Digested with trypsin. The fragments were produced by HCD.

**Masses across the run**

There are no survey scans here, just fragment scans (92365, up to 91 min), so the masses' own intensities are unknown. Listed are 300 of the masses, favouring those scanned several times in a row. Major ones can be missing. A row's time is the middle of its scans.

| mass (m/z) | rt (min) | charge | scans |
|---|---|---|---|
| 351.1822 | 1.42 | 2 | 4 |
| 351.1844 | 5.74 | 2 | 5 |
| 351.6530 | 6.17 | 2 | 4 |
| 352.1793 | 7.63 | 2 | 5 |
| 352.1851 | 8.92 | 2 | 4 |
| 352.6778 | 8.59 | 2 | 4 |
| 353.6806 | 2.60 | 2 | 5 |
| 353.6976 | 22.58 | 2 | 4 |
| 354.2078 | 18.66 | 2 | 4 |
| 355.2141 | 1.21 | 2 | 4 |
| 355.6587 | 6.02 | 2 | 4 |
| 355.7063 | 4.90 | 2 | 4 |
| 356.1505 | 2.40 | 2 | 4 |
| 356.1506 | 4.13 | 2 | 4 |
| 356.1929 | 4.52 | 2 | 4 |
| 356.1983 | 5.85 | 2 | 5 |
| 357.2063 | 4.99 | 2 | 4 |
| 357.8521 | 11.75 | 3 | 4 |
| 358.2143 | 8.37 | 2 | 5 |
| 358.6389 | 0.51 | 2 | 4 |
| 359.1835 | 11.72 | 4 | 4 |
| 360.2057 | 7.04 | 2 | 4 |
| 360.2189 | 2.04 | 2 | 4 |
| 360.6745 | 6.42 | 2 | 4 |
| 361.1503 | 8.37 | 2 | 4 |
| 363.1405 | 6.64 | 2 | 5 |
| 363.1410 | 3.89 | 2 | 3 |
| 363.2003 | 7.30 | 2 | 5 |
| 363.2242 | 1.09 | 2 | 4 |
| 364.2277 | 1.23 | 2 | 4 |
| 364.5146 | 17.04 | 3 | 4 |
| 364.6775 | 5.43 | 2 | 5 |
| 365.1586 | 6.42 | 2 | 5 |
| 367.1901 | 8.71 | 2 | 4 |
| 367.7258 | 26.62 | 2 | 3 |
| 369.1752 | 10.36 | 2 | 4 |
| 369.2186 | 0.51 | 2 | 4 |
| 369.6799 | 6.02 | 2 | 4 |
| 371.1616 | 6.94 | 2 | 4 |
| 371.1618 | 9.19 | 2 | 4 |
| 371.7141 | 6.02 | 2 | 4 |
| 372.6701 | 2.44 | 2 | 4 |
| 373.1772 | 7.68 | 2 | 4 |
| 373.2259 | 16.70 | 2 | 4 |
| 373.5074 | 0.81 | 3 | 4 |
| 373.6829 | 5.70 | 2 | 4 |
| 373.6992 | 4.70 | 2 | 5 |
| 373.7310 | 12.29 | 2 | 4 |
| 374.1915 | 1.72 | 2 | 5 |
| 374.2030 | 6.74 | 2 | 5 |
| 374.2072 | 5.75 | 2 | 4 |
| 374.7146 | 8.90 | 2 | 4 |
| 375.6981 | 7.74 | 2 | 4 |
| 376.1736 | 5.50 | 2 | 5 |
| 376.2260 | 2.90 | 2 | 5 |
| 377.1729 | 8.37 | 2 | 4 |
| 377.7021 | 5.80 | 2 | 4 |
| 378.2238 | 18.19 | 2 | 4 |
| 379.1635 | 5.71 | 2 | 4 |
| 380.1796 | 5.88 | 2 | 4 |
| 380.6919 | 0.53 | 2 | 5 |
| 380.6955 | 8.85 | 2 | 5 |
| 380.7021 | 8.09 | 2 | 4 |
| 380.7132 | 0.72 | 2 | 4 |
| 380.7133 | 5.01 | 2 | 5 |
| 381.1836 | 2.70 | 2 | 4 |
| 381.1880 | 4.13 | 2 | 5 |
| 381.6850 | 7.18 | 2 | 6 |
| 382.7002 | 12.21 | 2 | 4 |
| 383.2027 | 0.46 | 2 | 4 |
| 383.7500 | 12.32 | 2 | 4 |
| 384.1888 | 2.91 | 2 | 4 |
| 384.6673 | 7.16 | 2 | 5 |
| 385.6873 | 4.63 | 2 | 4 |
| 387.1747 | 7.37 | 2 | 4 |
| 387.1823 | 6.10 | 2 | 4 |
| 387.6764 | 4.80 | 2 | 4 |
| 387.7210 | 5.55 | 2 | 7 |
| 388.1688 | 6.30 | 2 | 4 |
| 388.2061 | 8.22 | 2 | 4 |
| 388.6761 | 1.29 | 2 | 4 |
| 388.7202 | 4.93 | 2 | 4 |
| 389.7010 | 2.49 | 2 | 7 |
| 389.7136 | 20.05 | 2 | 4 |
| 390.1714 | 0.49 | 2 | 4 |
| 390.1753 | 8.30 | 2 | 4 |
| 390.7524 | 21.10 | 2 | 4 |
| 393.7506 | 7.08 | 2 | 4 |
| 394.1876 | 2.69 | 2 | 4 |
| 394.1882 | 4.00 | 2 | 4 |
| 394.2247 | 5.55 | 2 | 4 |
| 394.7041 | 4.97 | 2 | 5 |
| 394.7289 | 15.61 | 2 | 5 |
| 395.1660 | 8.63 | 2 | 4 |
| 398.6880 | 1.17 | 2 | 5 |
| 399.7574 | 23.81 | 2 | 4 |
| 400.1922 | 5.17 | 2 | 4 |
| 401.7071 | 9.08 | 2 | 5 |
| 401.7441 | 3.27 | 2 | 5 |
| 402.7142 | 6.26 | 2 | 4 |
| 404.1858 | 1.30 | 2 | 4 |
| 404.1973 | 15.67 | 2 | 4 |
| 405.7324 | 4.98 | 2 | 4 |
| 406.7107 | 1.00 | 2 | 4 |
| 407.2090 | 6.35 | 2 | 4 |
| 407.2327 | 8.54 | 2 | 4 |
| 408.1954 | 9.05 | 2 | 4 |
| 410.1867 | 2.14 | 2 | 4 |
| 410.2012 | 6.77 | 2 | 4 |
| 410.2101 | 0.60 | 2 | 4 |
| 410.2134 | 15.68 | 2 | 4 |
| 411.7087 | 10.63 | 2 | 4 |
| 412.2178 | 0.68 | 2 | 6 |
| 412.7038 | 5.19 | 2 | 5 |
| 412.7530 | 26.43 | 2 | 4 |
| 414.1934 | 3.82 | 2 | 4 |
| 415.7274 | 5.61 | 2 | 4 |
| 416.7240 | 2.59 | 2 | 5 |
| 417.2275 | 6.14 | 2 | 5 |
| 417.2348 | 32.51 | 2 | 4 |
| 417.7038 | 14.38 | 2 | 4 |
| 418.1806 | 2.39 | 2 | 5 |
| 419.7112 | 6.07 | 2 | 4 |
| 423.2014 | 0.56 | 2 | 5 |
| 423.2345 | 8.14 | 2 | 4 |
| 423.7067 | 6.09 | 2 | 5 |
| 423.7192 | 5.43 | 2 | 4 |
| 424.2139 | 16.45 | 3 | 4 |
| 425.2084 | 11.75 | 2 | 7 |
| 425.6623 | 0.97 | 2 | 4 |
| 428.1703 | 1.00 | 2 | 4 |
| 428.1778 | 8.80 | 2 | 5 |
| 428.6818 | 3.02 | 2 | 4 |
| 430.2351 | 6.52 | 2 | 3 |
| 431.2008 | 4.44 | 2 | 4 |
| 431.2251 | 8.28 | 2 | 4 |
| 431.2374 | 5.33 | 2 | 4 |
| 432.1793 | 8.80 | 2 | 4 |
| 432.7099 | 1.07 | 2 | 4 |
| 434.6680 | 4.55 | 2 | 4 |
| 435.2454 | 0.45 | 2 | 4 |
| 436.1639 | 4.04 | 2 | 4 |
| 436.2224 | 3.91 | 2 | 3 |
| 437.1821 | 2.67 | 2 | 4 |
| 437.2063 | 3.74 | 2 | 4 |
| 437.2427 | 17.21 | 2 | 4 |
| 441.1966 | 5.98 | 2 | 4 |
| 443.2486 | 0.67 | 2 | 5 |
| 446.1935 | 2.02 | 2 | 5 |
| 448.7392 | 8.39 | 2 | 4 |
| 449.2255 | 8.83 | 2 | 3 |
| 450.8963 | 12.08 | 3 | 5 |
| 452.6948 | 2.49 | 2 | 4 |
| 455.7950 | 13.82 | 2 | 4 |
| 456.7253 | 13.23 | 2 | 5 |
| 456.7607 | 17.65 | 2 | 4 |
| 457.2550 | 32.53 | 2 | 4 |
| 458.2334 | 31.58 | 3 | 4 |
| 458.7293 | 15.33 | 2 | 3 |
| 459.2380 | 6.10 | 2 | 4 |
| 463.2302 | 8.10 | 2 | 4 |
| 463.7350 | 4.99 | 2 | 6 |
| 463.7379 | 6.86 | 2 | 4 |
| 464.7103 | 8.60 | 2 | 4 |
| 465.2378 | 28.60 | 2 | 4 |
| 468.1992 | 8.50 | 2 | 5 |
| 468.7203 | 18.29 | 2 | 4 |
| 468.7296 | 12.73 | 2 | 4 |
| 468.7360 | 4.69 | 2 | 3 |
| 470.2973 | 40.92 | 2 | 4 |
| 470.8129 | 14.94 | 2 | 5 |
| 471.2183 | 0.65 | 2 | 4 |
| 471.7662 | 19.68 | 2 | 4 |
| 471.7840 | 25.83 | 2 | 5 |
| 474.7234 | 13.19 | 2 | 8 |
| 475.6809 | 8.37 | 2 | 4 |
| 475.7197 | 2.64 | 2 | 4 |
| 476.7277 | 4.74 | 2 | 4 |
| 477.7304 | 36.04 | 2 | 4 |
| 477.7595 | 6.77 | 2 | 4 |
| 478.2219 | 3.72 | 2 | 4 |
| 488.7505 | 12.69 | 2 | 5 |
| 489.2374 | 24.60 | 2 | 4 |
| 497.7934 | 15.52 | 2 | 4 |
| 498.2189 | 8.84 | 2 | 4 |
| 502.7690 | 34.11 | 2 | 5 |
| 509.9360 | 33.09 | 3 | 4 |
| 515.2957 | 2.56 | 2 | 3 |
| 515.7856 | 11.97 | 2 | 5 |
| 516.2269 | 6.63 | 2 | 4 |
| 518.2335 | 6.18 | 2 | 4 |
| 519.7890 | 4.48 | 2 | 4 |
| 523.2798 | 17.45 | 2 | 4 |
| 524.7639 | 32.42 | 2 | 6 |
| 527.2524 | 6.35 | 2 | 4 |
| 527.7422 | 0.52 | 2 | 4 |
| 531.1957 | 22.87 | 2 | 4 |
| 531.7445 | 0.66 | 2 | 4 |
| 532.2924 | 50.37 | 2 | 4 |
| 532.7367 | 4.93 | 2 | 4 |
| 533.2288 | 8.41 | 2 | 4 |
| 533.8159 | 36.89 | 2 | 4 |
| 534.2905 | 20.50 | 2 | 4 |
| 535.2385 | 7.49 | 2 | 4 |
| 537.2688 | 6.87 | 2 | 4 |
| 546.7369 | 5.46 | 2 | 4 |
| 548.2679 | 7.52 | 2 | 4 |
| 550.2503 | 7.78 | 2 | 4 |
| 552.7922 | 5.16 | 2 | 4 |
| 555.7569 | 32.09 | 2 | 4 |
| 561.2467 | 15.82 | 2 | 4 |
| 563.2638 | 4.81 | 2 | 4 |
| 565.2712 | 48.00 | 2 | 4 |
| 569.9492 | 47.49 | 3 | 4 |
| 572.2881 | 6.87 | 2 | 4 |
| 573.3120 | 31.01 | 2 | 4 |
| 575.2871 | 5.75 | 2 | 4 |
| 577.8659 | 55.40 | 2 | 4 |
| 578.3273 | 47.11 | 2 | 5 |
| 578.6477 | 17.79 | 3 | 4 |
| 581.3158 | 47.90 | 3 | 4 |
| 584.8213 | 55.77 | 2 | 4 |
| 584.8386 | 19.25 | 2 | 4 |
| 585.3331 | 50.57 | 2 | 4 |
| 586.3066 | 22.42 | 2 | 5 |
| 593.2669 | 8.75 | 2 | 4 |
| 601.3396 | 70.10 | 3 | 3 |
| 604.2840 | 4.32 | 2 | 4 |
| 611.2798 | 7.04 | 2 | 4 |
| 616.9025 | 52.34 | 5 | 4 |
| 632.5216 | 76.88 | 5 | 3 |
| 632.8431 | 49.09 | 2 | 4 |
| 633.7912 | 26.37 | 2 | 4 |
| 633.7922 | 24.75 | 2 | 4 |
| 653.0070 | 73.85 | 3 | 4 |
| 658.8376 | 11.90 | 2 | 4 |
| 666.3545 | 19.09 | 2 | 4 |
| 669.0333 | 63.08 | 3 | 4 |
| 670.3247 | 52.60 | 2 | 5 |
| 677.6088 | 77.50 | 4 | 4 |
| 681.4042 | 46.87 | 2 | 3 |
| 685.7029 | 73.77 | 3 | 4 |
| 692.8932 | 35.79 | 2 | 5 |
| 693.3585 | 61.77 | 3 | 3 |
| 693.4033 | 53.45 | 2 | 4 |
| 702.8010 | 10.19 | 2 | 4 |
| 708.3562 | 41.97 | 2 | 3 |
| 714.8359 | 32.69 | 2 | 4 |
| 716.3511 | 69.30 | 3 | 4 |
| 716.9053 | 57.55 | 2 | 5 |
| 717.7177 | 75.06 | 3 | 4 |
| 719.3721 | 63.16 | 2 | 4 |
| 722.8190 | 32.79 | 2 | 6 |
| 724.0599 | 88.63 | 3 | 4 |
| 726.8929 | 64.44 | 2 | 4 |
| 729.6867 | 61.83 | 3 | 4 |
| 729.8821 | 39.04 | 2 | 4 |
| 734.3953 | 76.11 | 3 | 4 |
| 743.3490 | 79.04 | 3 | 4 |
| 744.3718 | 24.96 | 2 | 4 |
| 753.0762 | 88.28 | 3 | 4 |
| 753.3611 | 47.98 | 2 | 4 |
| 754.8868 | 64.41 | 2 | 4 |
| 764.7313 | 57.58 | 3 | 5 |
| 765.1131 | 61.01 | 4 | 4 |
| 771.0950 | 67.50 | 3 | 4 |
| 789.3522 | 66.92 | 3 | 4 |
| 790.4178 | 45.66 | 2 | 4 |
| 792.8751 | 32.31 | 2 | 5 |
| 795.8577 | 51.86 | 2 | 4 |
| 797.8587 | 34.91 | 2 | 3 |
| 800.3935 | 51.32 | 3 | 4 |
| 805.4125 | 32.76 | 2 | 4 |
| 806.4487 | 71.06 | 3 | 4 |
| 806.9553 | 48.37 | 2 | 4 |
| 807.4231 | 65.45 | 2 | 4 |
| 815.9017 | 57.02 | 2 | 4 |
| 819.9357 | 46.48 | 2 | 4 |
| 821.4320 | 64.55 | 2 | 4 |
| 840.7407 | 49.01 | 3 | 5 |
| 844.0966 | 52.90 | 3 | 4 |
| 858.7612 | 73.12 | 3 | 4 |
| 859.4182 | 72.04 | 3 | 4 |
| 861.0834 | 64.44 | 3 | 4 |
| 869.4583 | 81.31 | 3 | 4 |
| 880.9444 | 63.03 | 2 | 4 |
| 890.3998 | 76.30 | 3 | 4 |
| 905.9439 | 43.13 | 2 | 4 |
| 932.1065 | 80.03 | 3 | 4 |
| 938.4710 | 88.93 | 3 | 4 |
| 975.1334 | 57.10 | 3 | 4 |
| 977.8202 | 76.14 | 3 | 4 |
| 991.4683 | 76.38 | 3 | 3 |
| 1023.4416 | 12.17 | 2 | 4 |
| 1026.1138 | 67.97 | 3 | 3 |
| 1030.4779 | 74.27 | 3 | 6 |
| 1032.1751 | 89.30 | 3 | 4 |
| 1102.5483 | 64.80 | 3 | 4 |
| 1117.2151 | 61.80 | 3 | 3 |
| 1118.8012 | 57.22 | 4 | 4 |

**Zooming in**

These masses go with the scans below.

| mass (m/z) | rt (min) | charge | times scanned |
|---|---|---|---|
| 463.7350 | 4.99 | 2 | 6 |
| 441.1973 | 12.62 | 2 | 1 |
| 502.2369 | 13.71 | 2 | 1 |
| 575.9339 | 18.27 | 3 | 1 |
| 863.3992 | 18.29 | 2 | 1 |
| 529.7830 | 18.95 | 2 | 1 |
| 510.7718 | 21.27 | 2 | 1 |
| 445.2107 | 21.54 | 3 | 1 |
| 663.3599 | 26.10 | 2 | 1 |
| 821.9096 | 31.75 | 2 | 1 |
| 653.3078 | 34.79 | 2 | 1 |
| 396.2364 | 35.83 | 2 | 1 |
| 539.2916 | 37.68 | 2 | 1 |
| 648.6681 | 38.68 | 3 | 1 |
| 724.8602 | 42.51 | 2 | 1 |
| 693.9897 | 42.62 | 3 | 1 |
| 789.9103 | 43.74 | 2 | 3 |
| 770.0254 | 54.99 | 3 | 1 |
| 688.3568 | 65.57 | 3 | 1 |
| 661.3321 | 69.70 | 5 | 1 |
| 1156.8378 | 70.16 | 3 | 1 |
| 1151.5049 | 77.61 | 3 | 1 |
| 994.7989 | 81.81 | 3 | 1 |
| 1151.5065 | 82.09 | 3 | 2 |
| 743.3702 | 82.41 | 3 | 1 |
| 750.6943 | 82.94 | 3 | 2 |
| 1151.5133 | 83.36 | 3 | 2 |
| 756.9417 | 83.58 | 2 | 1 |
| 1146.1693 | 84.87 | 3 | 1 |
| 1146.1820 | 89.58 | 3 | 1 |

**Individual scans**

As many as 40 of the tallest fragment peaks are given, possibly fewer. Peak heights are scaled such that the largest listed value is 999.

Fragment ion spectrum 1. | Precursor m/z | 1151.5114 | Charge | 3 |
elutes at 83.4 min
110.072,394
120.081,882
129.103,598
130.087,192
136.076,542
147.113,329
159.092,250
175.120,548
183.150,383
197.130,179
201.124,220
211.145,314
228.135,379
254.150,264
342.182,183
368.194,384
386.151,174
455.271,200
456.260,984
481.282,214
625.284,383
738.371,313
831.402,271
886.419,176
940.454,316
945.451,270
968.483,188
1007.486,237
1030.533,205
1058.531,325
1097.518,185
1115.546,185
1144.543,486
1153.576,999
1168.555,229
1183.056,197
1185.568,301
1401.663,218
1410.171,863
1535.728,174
Putative peptide: SDFREPVNIGSDEM[+15.9949]VSMNEMAEMVLSFEDK
Posterior probability: 40%
Other possibilities: SDFREPVNIGSDEMVSMNEM[+15.9949]AEMVLSFEDK 25%; SDFREPVNIGSDEMVSM[+15.9949]NEMAEMVLSFEDK 25%
The peaks do not settle the modification site.
Annotation, taking the likeliest candidate: 120.081 is imm(F), 129.103 is y1-H2O, 625.284 is y5, 147.113 is y1, 1058.531 is b9, 738.371 is y6, 1185.568 is b11-NH3, 831.402 is b7, 945.451 is b8, 1168.555 is y10, 481.282 is int PVNIG, 1030.533 is a9, 130.087 is y1-NH3, 968.483 is y8, 1097.518 is y9, 1115.546 is b10

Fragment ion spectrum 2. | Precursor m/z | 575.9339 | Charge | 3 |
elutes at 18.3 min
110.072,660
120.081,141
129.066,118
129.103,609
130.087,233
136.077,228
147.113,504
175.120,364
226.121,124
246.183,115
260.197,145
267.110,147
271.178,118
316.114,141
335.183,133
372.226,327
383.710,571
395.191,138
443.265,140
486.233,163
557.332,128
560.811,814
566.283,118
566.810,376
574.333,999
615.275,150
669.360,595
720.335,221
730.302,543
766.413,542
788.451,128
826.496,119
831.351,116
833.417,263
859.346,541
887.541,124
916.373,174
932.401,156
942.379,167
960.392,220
Putative peptide: DRVDEDETPPEAPQK
Posterior probability: 99%
Other possibilities: none in contention
Annotation: 129.103 is y1-H2O, 669.360 is y6, 383.710 is y7++, 730.302 is b6, 766.413 is y7, 859.346 is b7, 147.113 is y1, 372.226 is y3, 130.087 is y1-NH3, 960.392 is b8, 942.379 is b8-H2O, 486.233 is b4, 932.401 is a8, 615.275 is b5, 443.265 is y4, 395.191 is int PPEA, 335.183 is y6++, 226.121 is int PQ, 831.351 is a7

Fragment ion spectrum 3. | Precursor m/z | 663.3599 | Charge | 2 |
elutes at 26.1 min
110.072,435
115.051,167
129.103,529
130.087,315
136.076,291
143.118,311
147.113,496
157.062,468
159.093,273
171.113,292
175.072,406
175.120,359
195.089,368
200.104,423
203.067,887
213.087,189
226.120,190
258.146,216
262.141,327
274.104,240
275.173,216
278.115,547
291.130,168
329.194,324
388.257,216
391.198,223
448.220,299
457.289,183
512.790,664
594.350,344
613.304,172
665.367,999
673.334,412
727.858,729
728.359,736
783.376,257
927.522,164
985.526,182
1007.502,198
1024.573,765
Putative peptide: GIMPGYIHKPGR
Posterior probability: 99%
Other possibilities: none in contention
Annotation: 1024.573 is y9, 512.790 is y9++, 110.072 is imm(H), 175.120 is y1, 594.350 is y5, 329.194 is y3, 143.118 is a2, 171.113 is b2, 136.076 is imm(Y), 457.289 is y4, 927.522 is y8

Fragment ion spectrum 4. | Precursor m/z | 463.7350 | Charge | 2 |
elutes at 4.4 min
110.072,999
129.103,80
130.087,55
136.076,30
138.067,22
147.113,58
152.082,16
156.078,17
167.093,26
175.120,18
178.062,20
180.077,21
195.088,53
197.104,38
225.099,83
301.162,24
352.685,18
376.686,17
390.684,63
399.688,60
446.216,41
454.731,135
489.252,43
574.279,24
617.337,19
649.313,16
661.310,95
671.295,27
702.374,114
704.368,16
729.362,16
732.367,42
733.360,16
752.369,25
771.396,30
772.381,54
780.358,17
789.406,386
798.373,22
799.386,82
Putative peptide: HSGRPGGMK
Posterior probability: 99%
Other possibilities: none in contention
Annotation: 110.072 is imm(H), 789.406 is y8, 454.731 is parent-H2O++, 702.374 is y7, 225.099 is b2, 129.103 is y1-H2O, 390.684 is b8++, 147.113 is y1, 130.087 is y1-NH3, 772.381 is y8-NH3, 489.252 is y5, 197.104 is a2, 771.396 is y8-H2O, 752.369 is a8, 301.162 is int SGR, 780.358 is b8, 649.313 is b7

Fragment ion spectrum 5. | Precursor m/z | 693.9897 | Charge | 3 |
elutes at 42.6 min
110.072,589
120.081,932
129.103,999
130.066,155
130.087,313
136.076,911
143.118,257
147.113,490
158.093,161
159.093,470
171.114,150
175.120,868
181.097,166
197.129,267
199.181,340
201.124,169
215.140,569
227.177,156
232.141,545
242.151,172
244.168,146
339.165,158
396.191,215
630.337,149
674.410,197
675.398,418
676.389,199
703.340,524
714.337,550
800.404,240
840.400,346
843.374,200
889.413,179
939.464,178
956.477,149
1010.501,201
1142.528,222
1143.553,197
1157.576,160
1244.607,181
Putative peptide: SHPGGPPVAEFDWGTGDTPR
Posterior probability: 60%
Other possibilities: something unlisted 40%
Annotation: 120.081 is imm(F), 175.120 is y1, 110.072 is imm(H), 703.340 is y7, 159.093 is imm(W), 800.404 is b9, 889.413 is y8, 158.093 is y1-NH3

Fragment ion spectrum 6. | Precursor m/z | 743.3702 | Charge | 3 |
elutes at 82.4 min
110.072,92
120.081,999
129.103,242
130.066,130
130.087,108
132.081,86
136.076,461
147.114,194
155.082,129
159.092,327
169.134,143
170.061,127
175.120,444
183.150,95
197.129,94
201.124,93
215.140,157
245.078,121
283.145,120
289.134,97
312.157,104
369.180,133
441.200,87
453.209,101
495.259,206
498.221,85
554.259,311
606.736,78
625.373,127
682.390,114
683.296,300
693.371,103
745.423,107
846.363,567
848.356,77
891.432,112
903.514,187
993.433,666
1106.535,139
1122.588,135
Putative peptide: QGVNLLGPVDEIFYETYDR
Posterior probability: 99%
Other possibilities: none in contention
Annotation: 120.081 is imm(F), 993.433 is y7, 846.363 is y6, 136.076 is imm(Y), 175.120 is y1, 554.259 is y4, 683.296 is y5, 495.259 is b5-NH3, 169.134 is int PV-CO, 1106.535 is y8, 1122.588 is b11, 369.180 is int GPVD, 155.082 is int GP, 625.373 is b6, 245.078 is int DE, 682.390 is b7, 312.157 is int PVD, 453.209 is y3, 197.129 is int PV, 441.200 is int PVDE

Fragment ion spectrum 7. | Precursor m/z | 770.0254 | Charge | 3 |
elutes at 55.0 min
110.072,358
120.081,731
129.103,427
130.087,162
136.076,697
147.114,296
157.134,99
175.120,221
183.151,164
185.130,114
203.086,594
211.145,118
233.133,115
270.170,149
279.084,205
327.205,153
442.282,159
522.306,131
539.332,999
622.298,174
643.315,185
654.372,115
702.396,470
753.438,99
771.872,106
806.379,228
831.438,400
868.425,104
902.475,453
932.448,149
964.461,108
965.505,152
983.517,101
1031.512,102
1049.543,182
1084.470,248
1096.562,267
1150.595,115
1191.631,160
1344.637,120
Putative peptide: RATGQEYYDFLHEFM[+15.9949]SAVK
Posterior probability: 90%
Other possibilities: none in contention
Annotation: 120.081 is imm(F), 136.076 is imm(Y), 129.103 is y1-H2O, 110.072 is imm(H), 147.114 is y1, 1084.470 is b9, 806.379 is b7, 643.315 is b6, 130.087 is y1-NH3, 1344.637 is b11, 964.461 is y8
Apparently also in the isolation window: M[+15.9949]IPTKPMVVETFSEYPPLGR, 3+, precursor 770.06. Ions: 175.120 is y1, 442.282 is y4, 539.332 is y5, 702.396 is y6, 831.438 is y7

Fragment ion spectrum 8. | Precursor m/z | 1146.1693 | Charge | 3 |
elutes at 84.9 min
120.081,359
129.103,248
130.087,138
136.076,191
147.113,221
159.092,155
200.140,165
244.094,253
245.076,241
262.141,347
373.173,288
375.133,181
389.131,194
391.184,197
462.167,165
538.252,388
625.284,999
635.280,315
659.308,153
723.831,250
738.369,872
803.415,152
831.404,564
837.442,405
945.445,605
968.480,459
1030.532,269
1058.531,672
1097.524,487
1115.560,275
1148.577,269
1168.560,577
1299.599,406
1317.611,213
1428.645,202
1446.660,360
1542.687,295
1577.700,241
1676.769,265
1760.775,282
Putative peptide: SDFREPVNIGSDEMVSMNEMAEMVLSFEDK
Posterior probability: 99%
Other possibilities: none in contention
Annotation: 625.284 is y5, 738.369 is y6, 1058.531 is b9, 945.445 is b8, 1168.560 is y10, 831.404 is b7, 1097.524 is y9, 968.480 is y8, 1299.599 is y11, 837.442 is y7, 538.252 is y4, 1446.660 is b13, 120.081 is imm(F), 262.141 is y2, 635.280 is b5, 1542.687 is y13, 373.173 is y3-H2O, 1760.775 is y15, 1115.560 is b10, 1030.532 is a9, 1676.769 is b15, 244.094 is int NE, 723.831 is b13++, 129.103 is y1-H2O, 1577.700 is b14, 245.076 is int DE, 147.113 is y1, 1317.611 is b12, 1428.645 is y12, 391.184 is y3, 389.131 is int GSDE, 375.133 is int MNE, 462.167 is int SMNE, 659.308 is b12++, 130.087 is y1-NH3

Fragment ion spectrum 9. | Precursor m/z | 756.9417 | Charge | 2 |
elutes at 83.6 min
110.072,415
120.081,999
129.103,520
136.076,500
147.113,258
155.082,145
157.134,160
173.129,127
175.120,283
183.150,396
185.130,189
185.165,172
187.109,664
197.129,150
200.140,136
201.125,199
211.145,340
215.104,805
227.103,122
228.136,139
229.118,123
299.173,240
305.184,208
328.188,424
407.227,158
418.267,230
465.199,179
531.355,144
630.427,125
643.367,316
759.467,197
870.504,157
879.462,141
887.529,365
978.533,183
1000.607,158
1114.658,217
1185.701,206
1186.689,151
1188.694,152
Putative peptide: DVLANLQEVILGTK
Posterior probability: 45%
Other possibilities: DVLANIQEVILGTK 45%
Leucine and isoleucine cannot be told apart here.
Annotation, taking the likeliest candidate: 215.104 is b2, 187.109 is a2, 129.103 is y1-H2O, 328.188 is b3, 887.529 is y8, 147.113 is y1, 299.173 is int LAN, 418.267 is y4, 1114.658 is y10, 305.184 is y3, 1185.701 is y11, 759.467 is y7, 1000.607 is y9, 870.504 is y8-NH3, 531.355 is y5, 630.427 is y6

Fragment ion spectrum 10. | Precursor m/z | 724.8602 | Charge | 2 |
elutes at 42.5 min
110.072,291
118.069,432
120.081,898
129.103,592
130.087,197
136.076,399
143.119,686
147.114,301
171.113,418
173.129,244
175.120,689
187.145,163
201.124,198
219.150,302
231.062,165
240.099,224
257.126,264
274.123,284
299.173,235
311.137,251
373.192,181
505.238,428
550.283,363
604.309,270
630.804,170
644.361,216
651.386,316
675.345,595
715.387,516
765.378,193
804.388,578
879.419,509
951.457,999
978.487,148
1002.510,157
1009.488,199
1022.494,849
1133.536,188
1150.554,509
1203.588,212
Putative peptide: GLQQAFEAVSNER
Posterior probability: 99%
Other possibilities: none in contention
Annotation: 951.457 is y8, 120.081 is imm(F), 1022.494 is y9, 175.120 is y1, 143.119 is a2, 675.345 is y6, 804.388 is y7, 1150.554 is y10, 505.238 is y4, 171.113 is b2, 604.309 is y5, 257.126 is int QQ, 299.173 is b3, 1133.536 is y10-NH3, 630.804 is y11-H2O++

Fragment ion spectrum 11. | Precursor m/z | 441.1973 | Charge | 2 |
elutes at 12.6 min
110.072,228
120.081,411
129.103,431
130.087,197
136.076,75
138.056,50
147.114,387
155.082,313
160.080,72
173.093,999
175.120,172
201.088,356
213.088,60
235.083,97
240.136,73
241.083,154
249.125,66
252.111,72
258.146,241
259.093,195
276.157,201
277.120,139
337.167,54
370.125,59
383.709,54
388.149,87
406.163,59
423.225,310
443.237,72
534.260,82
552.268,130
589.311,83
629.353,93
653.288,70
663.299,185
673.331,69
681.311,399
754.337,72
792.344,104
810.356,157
Putative peptide: AEEEFEK
Posterior probability: 99%
Other possibilities: none in contention
Annotation: 173.093 is a2, 129.103 is y1-H2O, 120.081 is imm(F), 681.311 is y5, 147.114 is y1, 201.088 is b2, 423.225 is y3, 258.146 is y2-H2O, 276.157 is y2, 130.087 is y1-NH3, 259.093 is int EE, 663.299 is y5-H2O, 810.356 is y6, 241.083 is int EE-H2O, 277.120 is int EF, 552.268 is y4, 792.344 is y6-H2O, 388.149 is int EEF-H2O, 534.260 is y4-H2O, 249.125 is int EF-CO, 406.163 is int EEF

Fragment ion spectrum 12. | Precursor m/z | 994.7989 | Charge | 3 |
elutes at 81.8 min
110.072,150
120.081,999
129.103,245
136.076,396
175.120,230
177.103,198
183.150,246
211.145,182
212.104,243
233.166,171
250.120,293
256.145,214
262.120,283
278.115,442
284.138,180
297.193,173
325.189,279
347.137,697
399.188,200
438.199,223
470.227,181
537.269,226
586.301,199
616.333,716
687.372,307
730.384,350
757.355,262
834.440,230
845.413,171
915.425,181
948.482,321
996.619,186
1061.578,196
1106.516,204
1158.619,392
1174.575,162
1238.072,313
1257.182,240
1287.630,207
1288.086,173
Putative peptide: GFGFVTYSSAEEVNNAIESLDGVDLNGR and a sodium ion in place of a proton (+21.982 Da), position not fixed by the fragments
Posterior probability: 40%
Other possibilities: something unlisted 60%
Annotation: 120.081 is imm(F), 136.076 is imm(Y), 730.384 is y7, 1238.072 is y23++, 262.120 is b3, 175.120 is y1, 177.103 is a2, 845.413 is y8, 1174.575 is y11

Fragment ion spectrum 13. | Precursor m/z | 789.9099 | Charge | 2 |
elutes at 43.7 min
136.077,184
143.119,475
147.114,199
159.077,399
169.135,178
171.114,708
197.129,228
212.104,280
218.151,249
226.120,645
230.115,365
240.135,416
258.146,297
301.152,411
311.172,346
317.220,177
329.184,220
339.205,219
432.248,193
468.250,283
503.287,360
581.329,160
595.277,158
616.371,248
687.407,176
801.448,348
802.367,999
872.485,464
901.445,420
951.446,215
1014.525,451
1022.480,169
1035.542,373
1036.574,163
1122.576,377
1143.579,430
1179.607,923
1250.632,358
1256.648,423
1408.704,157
Putative peptide: VASAAGSYANALADVAK
Posterior probability: 99%
Other possibilities: none in contention
Annotation: 1179.607 is y12, 171.114 is b2, 143.119 is a2, 872.485 is y9, 240.135 is b3-H2O, 301.152 is int ASAA, 159.077 is int AS, 1122.576 is y11, 230.115 is int ASA, 503.287 is y5, 1250.632 is y13, 801.448 is y8, 311.172 is b4-H2O, 258.146 is b3, 212.104 is int ASA-H2O, 218.151 is y2, 616.371 is y6, 329.184 is b4, 147.114 is y1, 432.248 is y4, 136.077 is imm(Y), 317.220 is y3, 687.407 is y7, 1408.704 is y15

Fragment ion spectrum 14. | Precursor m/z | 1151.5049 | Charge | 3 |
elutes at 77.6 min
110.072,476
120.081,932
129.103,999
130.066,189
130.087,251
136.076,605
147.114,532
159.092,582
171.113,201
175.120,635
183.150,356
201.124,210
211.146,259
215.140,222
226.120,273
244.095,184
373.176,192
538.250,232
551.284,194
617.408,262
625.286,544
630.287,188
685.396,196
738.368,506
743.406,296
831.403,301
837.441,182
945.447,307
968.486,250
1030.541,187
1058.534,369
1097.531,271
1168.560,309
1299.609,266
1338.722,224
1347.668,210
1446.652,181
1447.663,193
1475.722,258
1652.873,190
Putative peptide: SDFREPVNIGSDEMVSM[+15.9949]NEMAEMVLSFEDK
Posterior probability: 45%
Other possibilities: SDFREPVNIGSDEM[+15.9949]VSMNEMAEMVLSFEDK 40%; something unlisted 15%
The peaks do not settle the modification site.
Annotation, taking the likeliest candidate: 129.103 is y1-H2O, 120.081 is imm(F), 625.286 is y5, 147.114 is y1, 738.368 is y6, 1058.534 is b9, 1168.560 is y10, 945.447 is b8, 831.403 is b7, 1097.531 is y9, 1299.609 is y11, 130.087 is y1-NH3, 968.486 is y8, 538.250 is y4, 201.124 is int LS, 171.113 is int IG, 1447.663 is b13 iso1, 373.176 is y3-H2O, 1030.541 is a9, 244.095 is int NE, 837.441 is y7, 1446.652 is b13

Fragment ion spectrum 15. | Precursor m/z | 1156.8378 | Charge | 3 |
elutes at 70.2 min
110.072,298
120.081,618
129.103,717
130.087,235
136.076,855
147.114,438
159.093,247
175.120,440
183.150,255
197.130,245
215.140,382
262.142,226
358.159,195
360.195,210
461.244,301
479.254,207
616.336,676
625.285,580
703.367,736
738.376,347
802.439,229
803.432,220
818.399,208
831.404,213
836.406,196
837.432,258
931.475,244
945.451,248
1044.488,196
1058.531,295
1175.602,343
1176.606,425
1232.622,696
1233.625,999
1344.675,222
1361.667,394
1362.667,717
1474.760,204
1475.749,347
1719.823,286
Putative peptide: SDFREPVNIGSDEM[+15.9949]VSMNEM[+15.9949]AEMVLSFEDK
Posterior probability: 25%
Other possibilities: SDFREPVNIGSDEMVSMNEM[+15.9949]AEM[+15.9949]VLSFEDK 15%; SDFREPVNIGSDEM[+15.9949]VSMNEMAEM[+15.9949]VLSFEDK 15%; SDFREPVNIGSDEMVSM[+15.9949]NEM[+15.9949]AEMVLSFEDK 15%; something unlisted 30%
The peaks do not settle the modification site.
Annotation, taking the likeliest candidate: 129.103 is y1-H2O, 120.081 is imm(F), 625.285 is y5, 147.114 is y1, 738.376 is y6, 1058.531 is b9, 837.432 is y7, 945.451 is b8, 130.087 is y1-NH3, 262.142 is y2, 831.404 is b7, 358.159 is b6-NH3++
Apparently also in the isolation window: LTYTLDEIEGPFEVSPDGTVK, 2+, precursor 1155.57. Ions: 215.140 is b2, 479.254 is b4, 616.336 is y6, 703.367 is y7, 802.439 is y8, 836.406 is b7, 931.475 is y9, 1175.602 is y11, 1232.622 is y12, 1361.667 is y13, 1474.760 is y14

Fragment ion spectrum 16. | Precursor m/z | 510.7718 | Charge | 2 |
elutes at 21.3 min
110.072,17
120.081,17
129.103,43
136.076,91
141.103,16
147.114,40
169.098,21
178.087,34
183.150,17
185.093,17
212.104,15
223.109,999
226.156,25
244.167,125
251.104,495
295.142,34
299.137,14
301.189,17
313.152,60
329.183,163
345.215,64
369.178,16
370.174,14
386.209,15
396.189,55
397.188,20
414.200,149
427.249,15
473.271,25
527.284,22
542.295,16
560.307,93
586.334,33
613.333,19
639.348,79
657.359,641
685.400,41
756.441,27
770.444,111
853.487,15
Putative peptide: SYLPSQTPK
Posterior probability: 99%
Other possibilities: none in contention
Annotation: 223.109 is a2, 657.359 is y6, 251.104 is b2, 329.183 is y6++, 414.200 is int PSQT, 244.167 is y2, 770.444 is y7, 560.307 is y5, 136.076 is imm(Y), 639.348 is y6-H2O, 345.215 is y3, 313.152 is int PSQ, 129.103 is y1-H2O, 147.114 is y1, 295.142 is int PSQ-H2O, 226.156 is y2-H2O, 473.271 is y4, 185.093 is int PS, 542.295 is y5-H2O

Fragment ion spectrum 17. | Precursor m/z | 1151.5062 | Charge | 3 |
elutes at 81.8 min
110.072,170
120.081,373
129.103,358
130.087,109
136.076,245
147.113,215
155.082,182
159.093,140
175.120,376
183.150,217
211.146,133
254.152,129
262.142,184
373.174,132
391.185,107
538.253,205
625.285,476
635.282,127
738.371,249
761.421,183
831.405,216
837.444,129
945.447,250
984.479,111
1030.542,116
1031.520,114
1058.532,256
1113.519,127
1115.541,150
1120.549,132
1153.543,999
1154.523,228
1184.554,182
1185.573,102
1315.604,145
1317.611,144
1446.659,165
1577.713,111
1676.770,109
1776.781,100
Against scan 8, the neutral mass is about 16.01 Da heavier. Shared peaks include scan 8's b15, y1, y2, y3, y4, y5, y6 and y7. Moved by the same mass: that scan's y8 to 984.479, y9 to 1113.519, y10 to 1184.554, y11 to 1315.604.
Putative peptide: SDFREPVNIGSDEMVSMNEMAEM[+15.9949]VLSFEDK
Posterior probability: 99%
Other possibilities: none in contention
Annotation: 625.285 is y5, 120.081 is imm(F), 129.103 is y1-H2O, 1058.532 is b9, 945.447 is b8, 738.371 is y6, 831.405 is b7, 147.113 is y1, 538.253 is y4, 262.142 is y2, 1184.554 is y10, 1446.659 is b13, 1315.604 is y11, 1317.611 is b12, 373.174 is y3-H2O, 837.444 is y7, 635.282 is b5, 1113.519 is y9, 1030.542 is a9, 1577.713 is b14, 984.479 is y8, 1676.770 is b15, 130.087 is y1-NH3, 391.185 is y3, 1185.573 is b11-NH3

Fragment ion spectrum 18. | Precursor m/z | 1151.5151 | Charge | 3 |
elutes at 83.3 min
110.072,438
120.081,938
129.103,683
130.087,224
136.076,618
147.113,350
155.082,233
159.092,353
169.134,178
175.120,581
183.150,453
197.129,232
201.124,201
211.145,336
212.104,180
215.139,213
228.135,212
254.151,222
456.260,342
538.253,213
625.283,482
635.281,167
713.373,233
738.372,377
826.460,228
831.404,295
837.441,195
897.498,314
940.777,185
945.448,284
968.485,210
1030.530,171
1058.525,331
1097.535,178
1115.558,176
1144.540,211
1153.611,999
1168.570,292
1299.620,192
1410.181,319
Same precursor as scan 17, but 2 min later. A modification may sit on another residue here, which would move the fragments between the two sites. Recurring here: scan 17's b7, b8, b9, y1, y4, y5, y6 and y7.
Putative peptide: SDFREPVNIGSDEM[+15.9949]VSMNEMAEMVLSFEDK
Posterior probability: 50%
Other possibilities: SDFREPVNIGSDEMVSM[+15.9949]NEMAEMVLSFEDK 35%; SDFREPVNIGSDEMVSMNEM[+15.9949]AEMVLSFEDK 5%
The peaks do not settle the modification site.
Annotation, taking the likeliest candidate: 120.081 is imm(F), 129.103 is y1-H2O, 625.283 is y5, 738.372 is y6, 147.113 is y1, 1058.525 is b9, 831.404 is b7, 1168.570 is y10, 945.448 is b8, 130.087 is y1-NH3, 538.253 is y4, 968.485 is y8, 837.441 is y7, 1299.620 is y11, 1097.535 is y9, 1115.558 is b10, 635.281 is b5

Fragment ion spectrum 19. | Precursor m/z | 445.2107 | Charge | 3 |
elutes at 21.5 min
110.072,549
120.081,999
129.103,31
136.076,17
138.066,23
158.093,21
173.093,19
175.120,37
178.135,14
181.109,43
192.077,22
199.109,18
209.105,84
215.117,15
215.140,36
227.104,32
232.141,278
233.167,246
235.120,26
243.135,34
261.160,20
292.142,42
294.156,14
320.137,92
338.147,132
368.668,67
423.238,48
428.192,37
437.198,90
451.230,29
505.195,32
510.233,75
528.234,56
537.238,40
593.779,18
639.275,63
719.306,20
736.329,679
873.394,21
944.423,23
Putative peptide: FIEAHPEYDGR
Posterior probability: 99%
Other possibilities: none in contention
Annotation: 120.081 is imm(F), 736.329 is y6, 110.072 is imm(H), 232.141 is y2, 233.167 is a2, 338.147 is int EAH, 320.137 is int EAH-H2O, 437.198 is y7++, 209.105 is int AH, 510.233 is y4, 368.668 is y6++, 639.275 is y5, 528.234 is y9-H2O++, 181.109 is int AH-CO, 537.238 is y9++, 428.192 is y7-H2O++, 175.120 is y1, 215.140 is int IE-CO, 243.135 is int IE, 505.195 is int PEYD, 227.104 is int PE, 451.230 is int IEAH, 235.120 is int HP, 944.423 is y8, 158.093 is y1-NH3, 873.394 is y7, 261.160 is b2, 719.306 is y6-NH3, 593.779 is y10++, 199.109 is int PE-CO, 136.076 is imm(Y), 215.117 is y2-NH3

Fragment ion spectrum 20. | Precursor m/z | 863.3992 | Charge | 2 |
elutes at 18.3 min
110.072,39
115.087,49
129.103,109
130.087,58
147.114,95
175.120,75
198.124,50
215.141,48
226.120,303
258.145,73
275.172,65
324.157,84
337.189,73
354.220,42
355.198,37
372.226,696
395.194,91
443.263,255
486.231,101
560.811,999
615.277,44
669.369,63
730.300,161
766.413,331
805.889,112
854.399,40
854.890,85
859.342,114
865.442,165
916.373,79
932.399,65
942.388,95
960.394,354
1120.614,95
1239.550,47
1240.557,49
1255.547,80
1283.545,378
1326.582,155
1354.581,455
Same neutral mass as scan 2, in a different charge state and at about the same time. Recurring here: scan 2's b5, b6, b7, b8, y1, y3, y4 and y7.
Putative peptide: DRVDEDETPPEAPQK
Posterior probability: 99%
Other possibilities: none in contention
Annotation: 372.226 is y3, 1354.581 is b12, 1283.545 is b11, 960.394 is b8, 766.413 is y7, 226.120 is int PQ, 443.263 is y4, 730.300 is b6, 1326.582 is a12, 859.342 is b7, 805.889 is y14++, 129.103 is y1-H2O, 486.231 is b4, 942.388 is b8-H2O, 147.114 is y1, 395.194 is int PPEA, 854.890 is parent-NH3++, 324.157 is int PPE, 1255.547 is a11, 258.145 is y2-NH3, 275.172 is y2, 932.399 is a8, 130.087 is y1-NH3, 198.124 is int PQ-CO, 615.277 is b5, 854.399 is parent-H2O++, 355.198 is y3-NH3

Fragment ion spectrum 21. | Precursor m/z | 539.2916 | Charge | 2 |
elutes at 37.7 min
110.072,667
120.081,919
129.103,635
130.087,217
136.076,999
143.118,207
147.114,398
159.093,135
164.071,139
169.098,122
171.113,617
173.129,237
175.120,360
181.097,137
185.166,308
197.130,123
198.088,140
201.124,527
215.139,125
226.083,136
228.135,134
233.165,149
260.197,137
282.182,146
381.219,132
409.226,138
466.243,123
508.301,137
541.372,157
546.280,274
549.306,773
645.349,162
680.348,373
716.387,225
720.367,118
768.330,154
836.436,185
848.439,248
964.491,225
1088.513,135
Putative peptide: LGAGVMPASFK
Posterior probability: 99%
Other possibilities: none in contention
Annotation: 120.081 is imm(F), 549.306 is y5, 129.103 is y1-H2O, 171.113 is b2, 147.114 is y1, 680.348 is y6, 964.491 is y10, 130.087 is y1-NH3, 143.118 is a2, 836.436 is y8, 228.135 is int AGV, 381.219 is y3

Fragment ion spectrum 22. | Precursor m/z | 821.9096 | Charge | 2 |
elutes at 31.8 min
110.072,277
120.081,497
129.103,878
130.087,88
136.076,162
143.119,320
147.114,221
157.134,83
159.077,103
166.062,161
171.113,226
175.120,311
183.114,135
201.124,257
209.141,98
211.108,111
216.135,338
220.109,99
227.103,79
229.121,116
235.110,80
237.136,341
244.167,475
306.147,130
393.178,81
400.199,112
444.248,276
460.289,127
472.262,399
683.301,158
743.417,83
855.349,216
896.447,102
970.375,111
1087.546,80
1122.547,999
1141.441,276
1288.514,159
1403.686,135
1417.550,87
Putative peptide: SAFSKPESFSDATLR
Posterior probability: 99%
Other possibilities: none in contention
Annotation: 1122.547 is y10, 120.081 is imm(F), 175.120 is y1, 306.147 is b3, 460.289 is y4, 159.077 is b2, 896.447 is y8, 393.178 is b4

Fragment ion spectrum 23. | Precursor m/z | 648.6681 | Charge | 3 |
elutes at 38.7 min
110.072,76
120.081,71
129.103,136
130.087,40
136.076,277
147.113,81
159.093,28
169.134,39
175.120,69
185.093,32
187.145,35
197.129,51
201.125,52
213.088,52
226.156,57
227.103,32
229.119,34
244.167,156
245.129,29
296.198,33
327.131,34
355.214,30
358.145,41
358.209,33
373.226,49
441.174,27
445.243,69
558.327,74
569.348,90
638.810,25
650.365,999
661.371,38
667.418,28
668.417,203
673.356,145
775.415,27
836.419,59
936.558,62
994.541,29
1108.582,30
Putative peptide: KPFPVVPDNNYDISNPK
Posterior probability: 99%
Other possibilities: none in contention
Annotation: 136.076 is imm(Y), 668.417 is b6, 244.167 is y2, 673.356 is y6, 129.103 is y1-H2O, 569.348 is b5, 147.113 is y1, 558.327 is y5, 120.081 is imm(F), 445.243 is y4, 836.419 is y7, 226.156 is b2, 213.088 is int PD, 201.125 is int IS, 197.129 is int PV, 373.226 is b3, 130.087 is y1-NH3, 169.134 is int PV-CO, 229.119 is int DI, 327.131 is int PDN, 296.198 is int PVV, 358.209 is y3, 185.093 is int PD-CO, 1108.582 is b10, 355.214 is b3-H2O, 245.129 is int PF, 994.541 is b9, 441.174 is int PDNN

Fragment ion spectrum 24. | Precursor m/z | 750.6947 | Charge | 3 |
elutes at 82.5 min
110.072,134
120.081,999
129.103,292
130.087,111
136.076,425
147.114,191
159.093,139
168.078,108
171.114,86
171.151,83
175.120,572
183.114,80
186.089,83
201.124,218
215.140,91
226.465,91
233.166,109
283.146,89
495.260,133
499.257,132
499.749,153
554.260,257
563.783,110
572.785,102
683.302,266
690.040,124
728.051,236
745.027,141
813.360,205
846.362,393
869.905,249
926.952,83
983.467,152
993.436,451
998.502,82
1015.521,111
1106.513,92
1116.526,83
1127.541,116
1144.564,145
Compared with scan 6, this peptide measures about 21.97 Da heavier. The peaks in common include that scan's y1, y4, y5, y6, y7 and y8. Moved by the same mass: scan 6's b11 to 1144.564.
Putative peptide: QGVNLLGPVDEIFYETYDR with a sodium ion in place of a proton (+21.982 Da) (unlocalised)
Posterior probability: 90%
Other possibilities: none in contention
Annotation: 120.081 is imm(F), 175.120 is y1, 993.436 is y7, 136.076 is imm(Y), 846.362 is y6, 683.302 is y5, 554.260 is y4, 869.905 is y14++, 813.360 is y13++, 983.467 is y16++, 1144.564 is b11, 745.027 is parent-NH3+++, 495.260 is b5-NH3, 1127.541 is b11-NH3, 1015.521 is b10, 168.078 is b2-H2O, 1106.513 is y8, 171.114 is int LG, 186.089 is b2, 998.502 is b10-NH3

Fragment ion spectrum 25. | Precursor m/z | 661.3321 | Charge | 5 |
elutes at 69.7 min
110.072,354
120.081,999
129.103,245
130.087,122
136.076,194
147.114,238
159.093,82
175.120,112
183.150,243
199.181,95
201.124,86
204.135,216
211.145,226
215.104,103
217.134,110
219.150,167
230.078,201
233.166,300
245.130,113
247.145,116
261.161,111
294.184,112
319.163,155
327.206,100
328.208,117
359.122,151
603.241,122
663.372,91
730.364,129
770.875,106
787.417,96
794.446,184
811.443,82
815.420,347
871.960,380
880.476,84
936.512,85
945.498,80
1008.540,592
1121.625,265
Putative peptide: NDEPFLQDGSQTVLHVESLGHVLHAFIN[+0.9840]GK
Posterior probability: 90%
Other possibilities: none in contention
Annotation: 120.081 is imm(F), 110.072 is imm(H), 129.103 is y1-H2O, 147.114 is y1, 204.135 is y2, 230.078 is b2, 319.163 is y3, 359.122 is b3, 603.241 is b5, 130.087 is y1-NH3, 787.417 is y7, 936.512 is y17++, 811.443 is y15++

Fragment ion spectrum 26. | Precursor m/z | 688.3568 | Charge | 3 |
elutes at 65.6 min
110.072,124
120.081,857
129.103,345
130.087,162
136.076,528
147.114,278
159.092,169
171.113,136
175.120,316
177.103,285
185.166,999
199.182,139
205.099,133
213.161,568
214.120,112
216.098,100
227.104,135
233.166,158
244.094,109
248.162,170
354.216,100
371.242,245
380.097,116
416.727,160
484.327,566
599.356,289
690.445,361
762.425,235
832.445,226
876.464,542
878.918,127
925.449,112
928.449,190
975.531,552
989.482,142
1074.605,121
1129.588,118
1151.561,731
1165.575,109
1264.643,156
Putative peptide: GFDQSQVNLVVNYDLPVR
Posterior probability: 99%
Other possibilities: none in contention
Annotation: 185.166 is int LV-CO, 120.081 is imm(F), 213.161 is int LV, 484.327 is y4, 975.531 is y8, 876.464 is y7, 136.076 is imm(Y), 175.120 is y1, 599.356 is y5, 177.103 is a2, 371.242 is y3, 762.425 is y6, 989.482 is b9, 205.099 is b2, 1074.605 is y9, 214.120 is int VN, 244.094 is int DQ, 216.098 is int QS, 354.216 is y3-NH3

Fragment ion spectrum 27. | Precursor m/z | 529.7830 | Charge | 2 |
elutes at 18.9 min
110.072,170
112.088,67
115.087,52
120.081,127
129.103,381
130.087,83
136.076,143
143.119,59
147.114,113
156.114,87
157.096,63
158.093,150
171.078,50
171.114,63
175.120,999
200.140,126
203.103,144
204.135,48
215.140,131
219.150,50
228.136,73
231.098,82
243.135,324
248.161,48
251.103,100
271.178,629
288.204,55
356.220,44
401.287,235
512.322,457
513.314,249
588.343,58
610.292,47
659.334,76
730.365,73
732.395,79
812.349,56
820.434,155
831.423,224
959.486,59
Putative peptide: VGADQSVINR
Posterior probability: 99%
Other possibilities: none in contention
Annotation: 175.120 is y1, 129.103 is a2, 831.423 is y7, 158.093 is y1-NH3, 200.140 is a3, 228.136 is b3, 112.088 is imm(R-NH3), 157.096 is b2, 959.486 is y9, 588.343 is y5

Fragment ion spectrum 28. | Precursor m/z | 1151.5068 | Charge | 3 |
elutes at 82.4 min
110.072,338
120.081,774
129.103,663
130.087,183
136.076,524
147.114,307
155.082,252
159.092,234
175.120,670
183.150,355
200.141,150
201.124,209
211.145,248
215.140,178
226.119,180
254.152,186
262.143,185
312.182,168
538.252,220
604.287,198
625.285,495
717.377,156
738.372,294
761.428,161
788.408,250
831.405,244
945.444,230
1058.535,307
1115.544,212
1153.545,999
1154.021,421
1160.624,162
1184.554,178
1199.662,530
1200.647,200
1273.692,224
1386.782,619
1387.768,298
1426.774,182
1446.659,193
Same precursor as scan 17. The peaks in common include that scan's b9, b13, y1, y2, y4, y5, y6 and y10.
Putative peptide: SDFREPVNIGSDEMVSMNEMAEM[+15.9949]VLSFEDK
Posterior probability: 80%
Other possibilities: something unlisted 20%
Annotation: 120.081 is imm(F), 129.103 is y1-H2O, 625.285 is y5, 147.114 is y1, 1058.535 is b9, 738.372 is y6, 831.405 is b7, 945.444 is b8, 538.252 is y4, 1115.544 is b10, 1446.659 is b13, 262.143 is y2, 130.087 is y1-NH3, 1184.554 is y10

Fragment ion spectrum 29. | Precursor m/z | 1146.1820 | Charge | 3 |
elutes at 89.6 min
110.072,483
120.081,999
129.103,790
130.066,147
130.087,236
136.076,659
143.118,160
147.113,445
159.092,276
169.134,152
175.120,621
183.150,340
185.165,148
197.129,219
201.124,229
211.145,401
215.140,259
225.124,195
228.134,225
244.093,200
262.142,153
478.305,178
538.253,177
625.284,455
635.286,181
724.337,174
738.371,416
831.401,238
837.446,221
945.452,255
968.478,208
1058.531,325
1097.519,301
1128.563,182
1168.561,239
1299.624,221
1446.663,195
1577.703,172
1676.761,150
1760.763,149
Same precursor as scan 8, but 5 min later. Recurring here: scan 8's y4, y5, y6, y7, y8, y9, y10 and y15.
Putative peptide: SDFREPVNIGSDEMVSMNEMAEMVLSFEDK
Posterior probability: 90%
Other possibilities: none in contention
Annotation: 120.081 is imm(F), 129.103 is y1-H2O, 625.284 is y5, 147.113 is y1, 738.371 is y6, 1058.531 is b9, 1097.519 is y9, 945.452 is b8, 1168.561 is y10, 831.401 is b7, 130.087 is y1-NH3, 201.124 is int LS, 228.134 is int NI, 837.446 is y7, 197.129 is int PV, 968.478 is y8, 244.093 is int NE, 1446.663 is b13, 635.286 is b5, 538.253 is y4, 1577.703 is b14, 262.142 is y2, 169.134 is int PV-CO, 1676.761 is b15, 1760.763 is y15

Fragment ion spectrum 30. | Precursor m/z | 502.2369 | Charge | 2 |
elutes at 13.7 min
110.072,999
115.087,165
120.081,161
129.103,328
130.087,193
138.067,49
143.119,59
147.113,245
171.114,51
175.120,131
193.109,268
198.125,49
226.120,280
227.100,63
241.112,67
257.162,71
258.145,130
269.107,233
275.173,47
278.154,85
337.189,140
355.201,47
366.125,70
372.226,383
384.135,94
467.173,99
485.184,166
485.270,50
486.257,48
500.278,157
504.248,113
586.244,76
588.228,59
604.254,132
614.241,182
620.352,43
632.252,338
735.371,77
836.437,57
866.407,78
Putative peptide: HMDTFPQK
Posterior probability: 99%
Other possibilities: none in contention
Annotation: 110.072 is imm(H), 372.226 is y3, 632.252 is b5, 129.103 is y1-H2O, 226.120 is int PQ, 147.113 is y1, 269.107 is b2, 130.087 is y1-NH3, 614.241 is b5-H2O, 485.184 is b4, 120.081 is imm(F), 604.254 is a5, 258.145 is y2-NH3, 467.173 is b4-H2O, 384.135 is b3, 866.407 is y7, 735.371 is y6, 257.162 is y2-H2O, 366.125 is b3-H2O, 241.112 is a2, 198.125 is int PQ-CO, 275.173 is y2, 355.201 is y3-NH3

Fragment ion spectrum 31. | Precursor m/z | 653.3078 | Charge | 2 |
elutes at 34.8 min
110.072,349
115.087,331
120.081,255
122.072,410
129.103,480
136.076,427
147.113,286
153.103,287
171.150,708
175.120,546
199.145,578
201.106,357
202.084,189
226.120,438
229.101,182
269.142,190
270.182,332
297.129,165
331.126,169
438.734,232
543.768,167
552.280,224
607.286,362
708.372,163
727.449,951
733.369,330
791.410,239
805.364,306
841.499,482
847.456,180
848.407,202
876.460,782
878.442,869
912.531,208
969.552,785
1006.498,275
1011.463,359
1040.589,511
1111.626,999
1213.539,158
Putative peptide: SDPQSSLETWR
Posterior probability: 99%
Other possibilities: none in contention
Annotation: 878.442 is y7, 175.120 is y1, 1006.498 is y8, 791.410 is y6, 552.280 is y9++, 543.768 is y9-NH3++

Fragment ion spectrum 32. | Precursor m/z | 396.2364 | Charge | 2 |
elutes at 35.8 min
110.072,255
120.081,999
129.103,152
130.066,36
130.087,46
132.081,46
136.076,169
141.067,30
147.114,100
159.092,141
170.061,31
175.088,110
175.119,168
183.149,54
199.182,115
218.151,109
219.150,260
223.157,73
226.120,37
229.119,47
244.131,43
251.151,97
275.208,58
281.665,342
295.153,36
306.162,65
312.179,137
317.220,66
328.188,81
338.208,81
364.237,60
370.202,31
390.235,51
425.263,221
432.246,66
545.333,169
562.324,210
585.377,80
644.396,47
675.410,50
Putative peptide: FVIDVAK
Posterior probability: 99%
Other possibilities: none in contention
Annotation: 120.081 is imm(F), 219.150 is a2, 545.333 is y5, 129.103 is y1-H2O, 218.151 is y2, 147.114 is y1, 328.188 is int VID, 317.220 is y3, 432.246 is y4, 644.396 is y6, 130.087 is y1-NH3

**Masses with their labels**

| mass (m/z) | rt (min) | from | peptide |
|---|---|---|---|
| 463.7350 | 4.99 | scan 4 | HSGRPGGMK |
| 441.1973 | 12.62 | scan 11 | AEEEFEK |
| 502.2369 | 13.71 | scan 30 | HMDTFPQK |
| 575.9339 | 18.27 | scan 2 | DRVDEDETPPEAPQK |
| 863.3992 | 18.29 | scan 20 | DRVDEDETPPEAPQK |
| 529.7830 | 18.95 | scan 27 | VGADQSVINR |
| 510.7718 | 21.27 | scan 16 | SYLPSQTPK |
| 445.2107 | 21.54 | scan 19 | FIEAHPEYDGR |
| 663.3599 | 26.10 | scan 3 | GIMPGYIHKPGR |
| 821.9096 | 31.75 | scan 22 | SAFSKPESFSDATLR |
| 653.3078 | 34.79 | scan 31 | SDPQSSLETWR |
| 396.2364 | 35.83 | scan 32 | FVIDVAK |
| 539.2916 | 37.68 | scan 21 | LGAGVMPASFK |
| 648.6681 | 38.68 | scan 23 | KPFPVVPDNNYDISNPK |
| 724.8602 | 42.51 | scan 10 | GLQQAFEAVSNER |
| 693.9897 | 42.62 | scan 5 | SHPGGPPVAEFDWGTGDTPR (uncertain) |
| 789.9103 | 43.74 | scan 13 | VASAAGSYANALADVAK |
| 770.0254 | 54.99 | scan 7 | RATGQEYYDFLHEFM[+15.9949]SAVK |
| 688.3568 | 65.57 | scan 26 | GFDQSQVNLVVNYDLPVR |
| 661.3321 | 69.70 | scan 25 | NDEPFLQDGSQTVLHVESLGHVLHAFIN[+0.9840]GK |
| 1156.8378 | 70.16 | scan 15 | SDFREPVNIGSDEM[+15.9949]VSMNEM[+15.9949]AEMVLSFEDK (only a guess) |
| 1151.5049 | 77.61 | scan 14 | SDFREPVNIGSDEMVSM[+15.9949]NEMAEMVLSFEDK (site uncertain) |
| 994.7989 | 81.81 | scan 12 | GFGFVTYSSAEEVNNAIESLDGVDLNGR + a sodium ion in place of a proton (+21.982 Da) (site open) (only a guess) |
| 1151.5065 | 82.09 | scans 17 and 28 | SDFREPVNIGSDEMVSMNEMAEM[+15.9949]VLSFEDK |
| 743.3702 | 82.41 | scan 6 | QGVNLLGPVDEIFYETYDR |
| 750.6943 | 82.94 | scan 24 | QGVNLLGPVDEIFYETYDR, carrying a sodium ion in place of a proton (+21.982 Da) at an undetermined site |
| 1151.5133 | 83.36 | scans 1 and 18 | SDFREPVNIGSDEM[+15.9949]VSMNEMAEMVLSFEDK (site uncertain) |
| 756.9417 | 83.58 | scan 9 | DVLANLQEVILGTK (I or L uncertain) |
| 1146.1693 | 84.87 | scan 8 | SDFREPVNIGSDEMVSMNEMAEMVLSFEDK |
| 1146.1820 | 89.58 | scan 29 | SDFREPVNIGSDEMVSMNEMAEMVLSFEDK |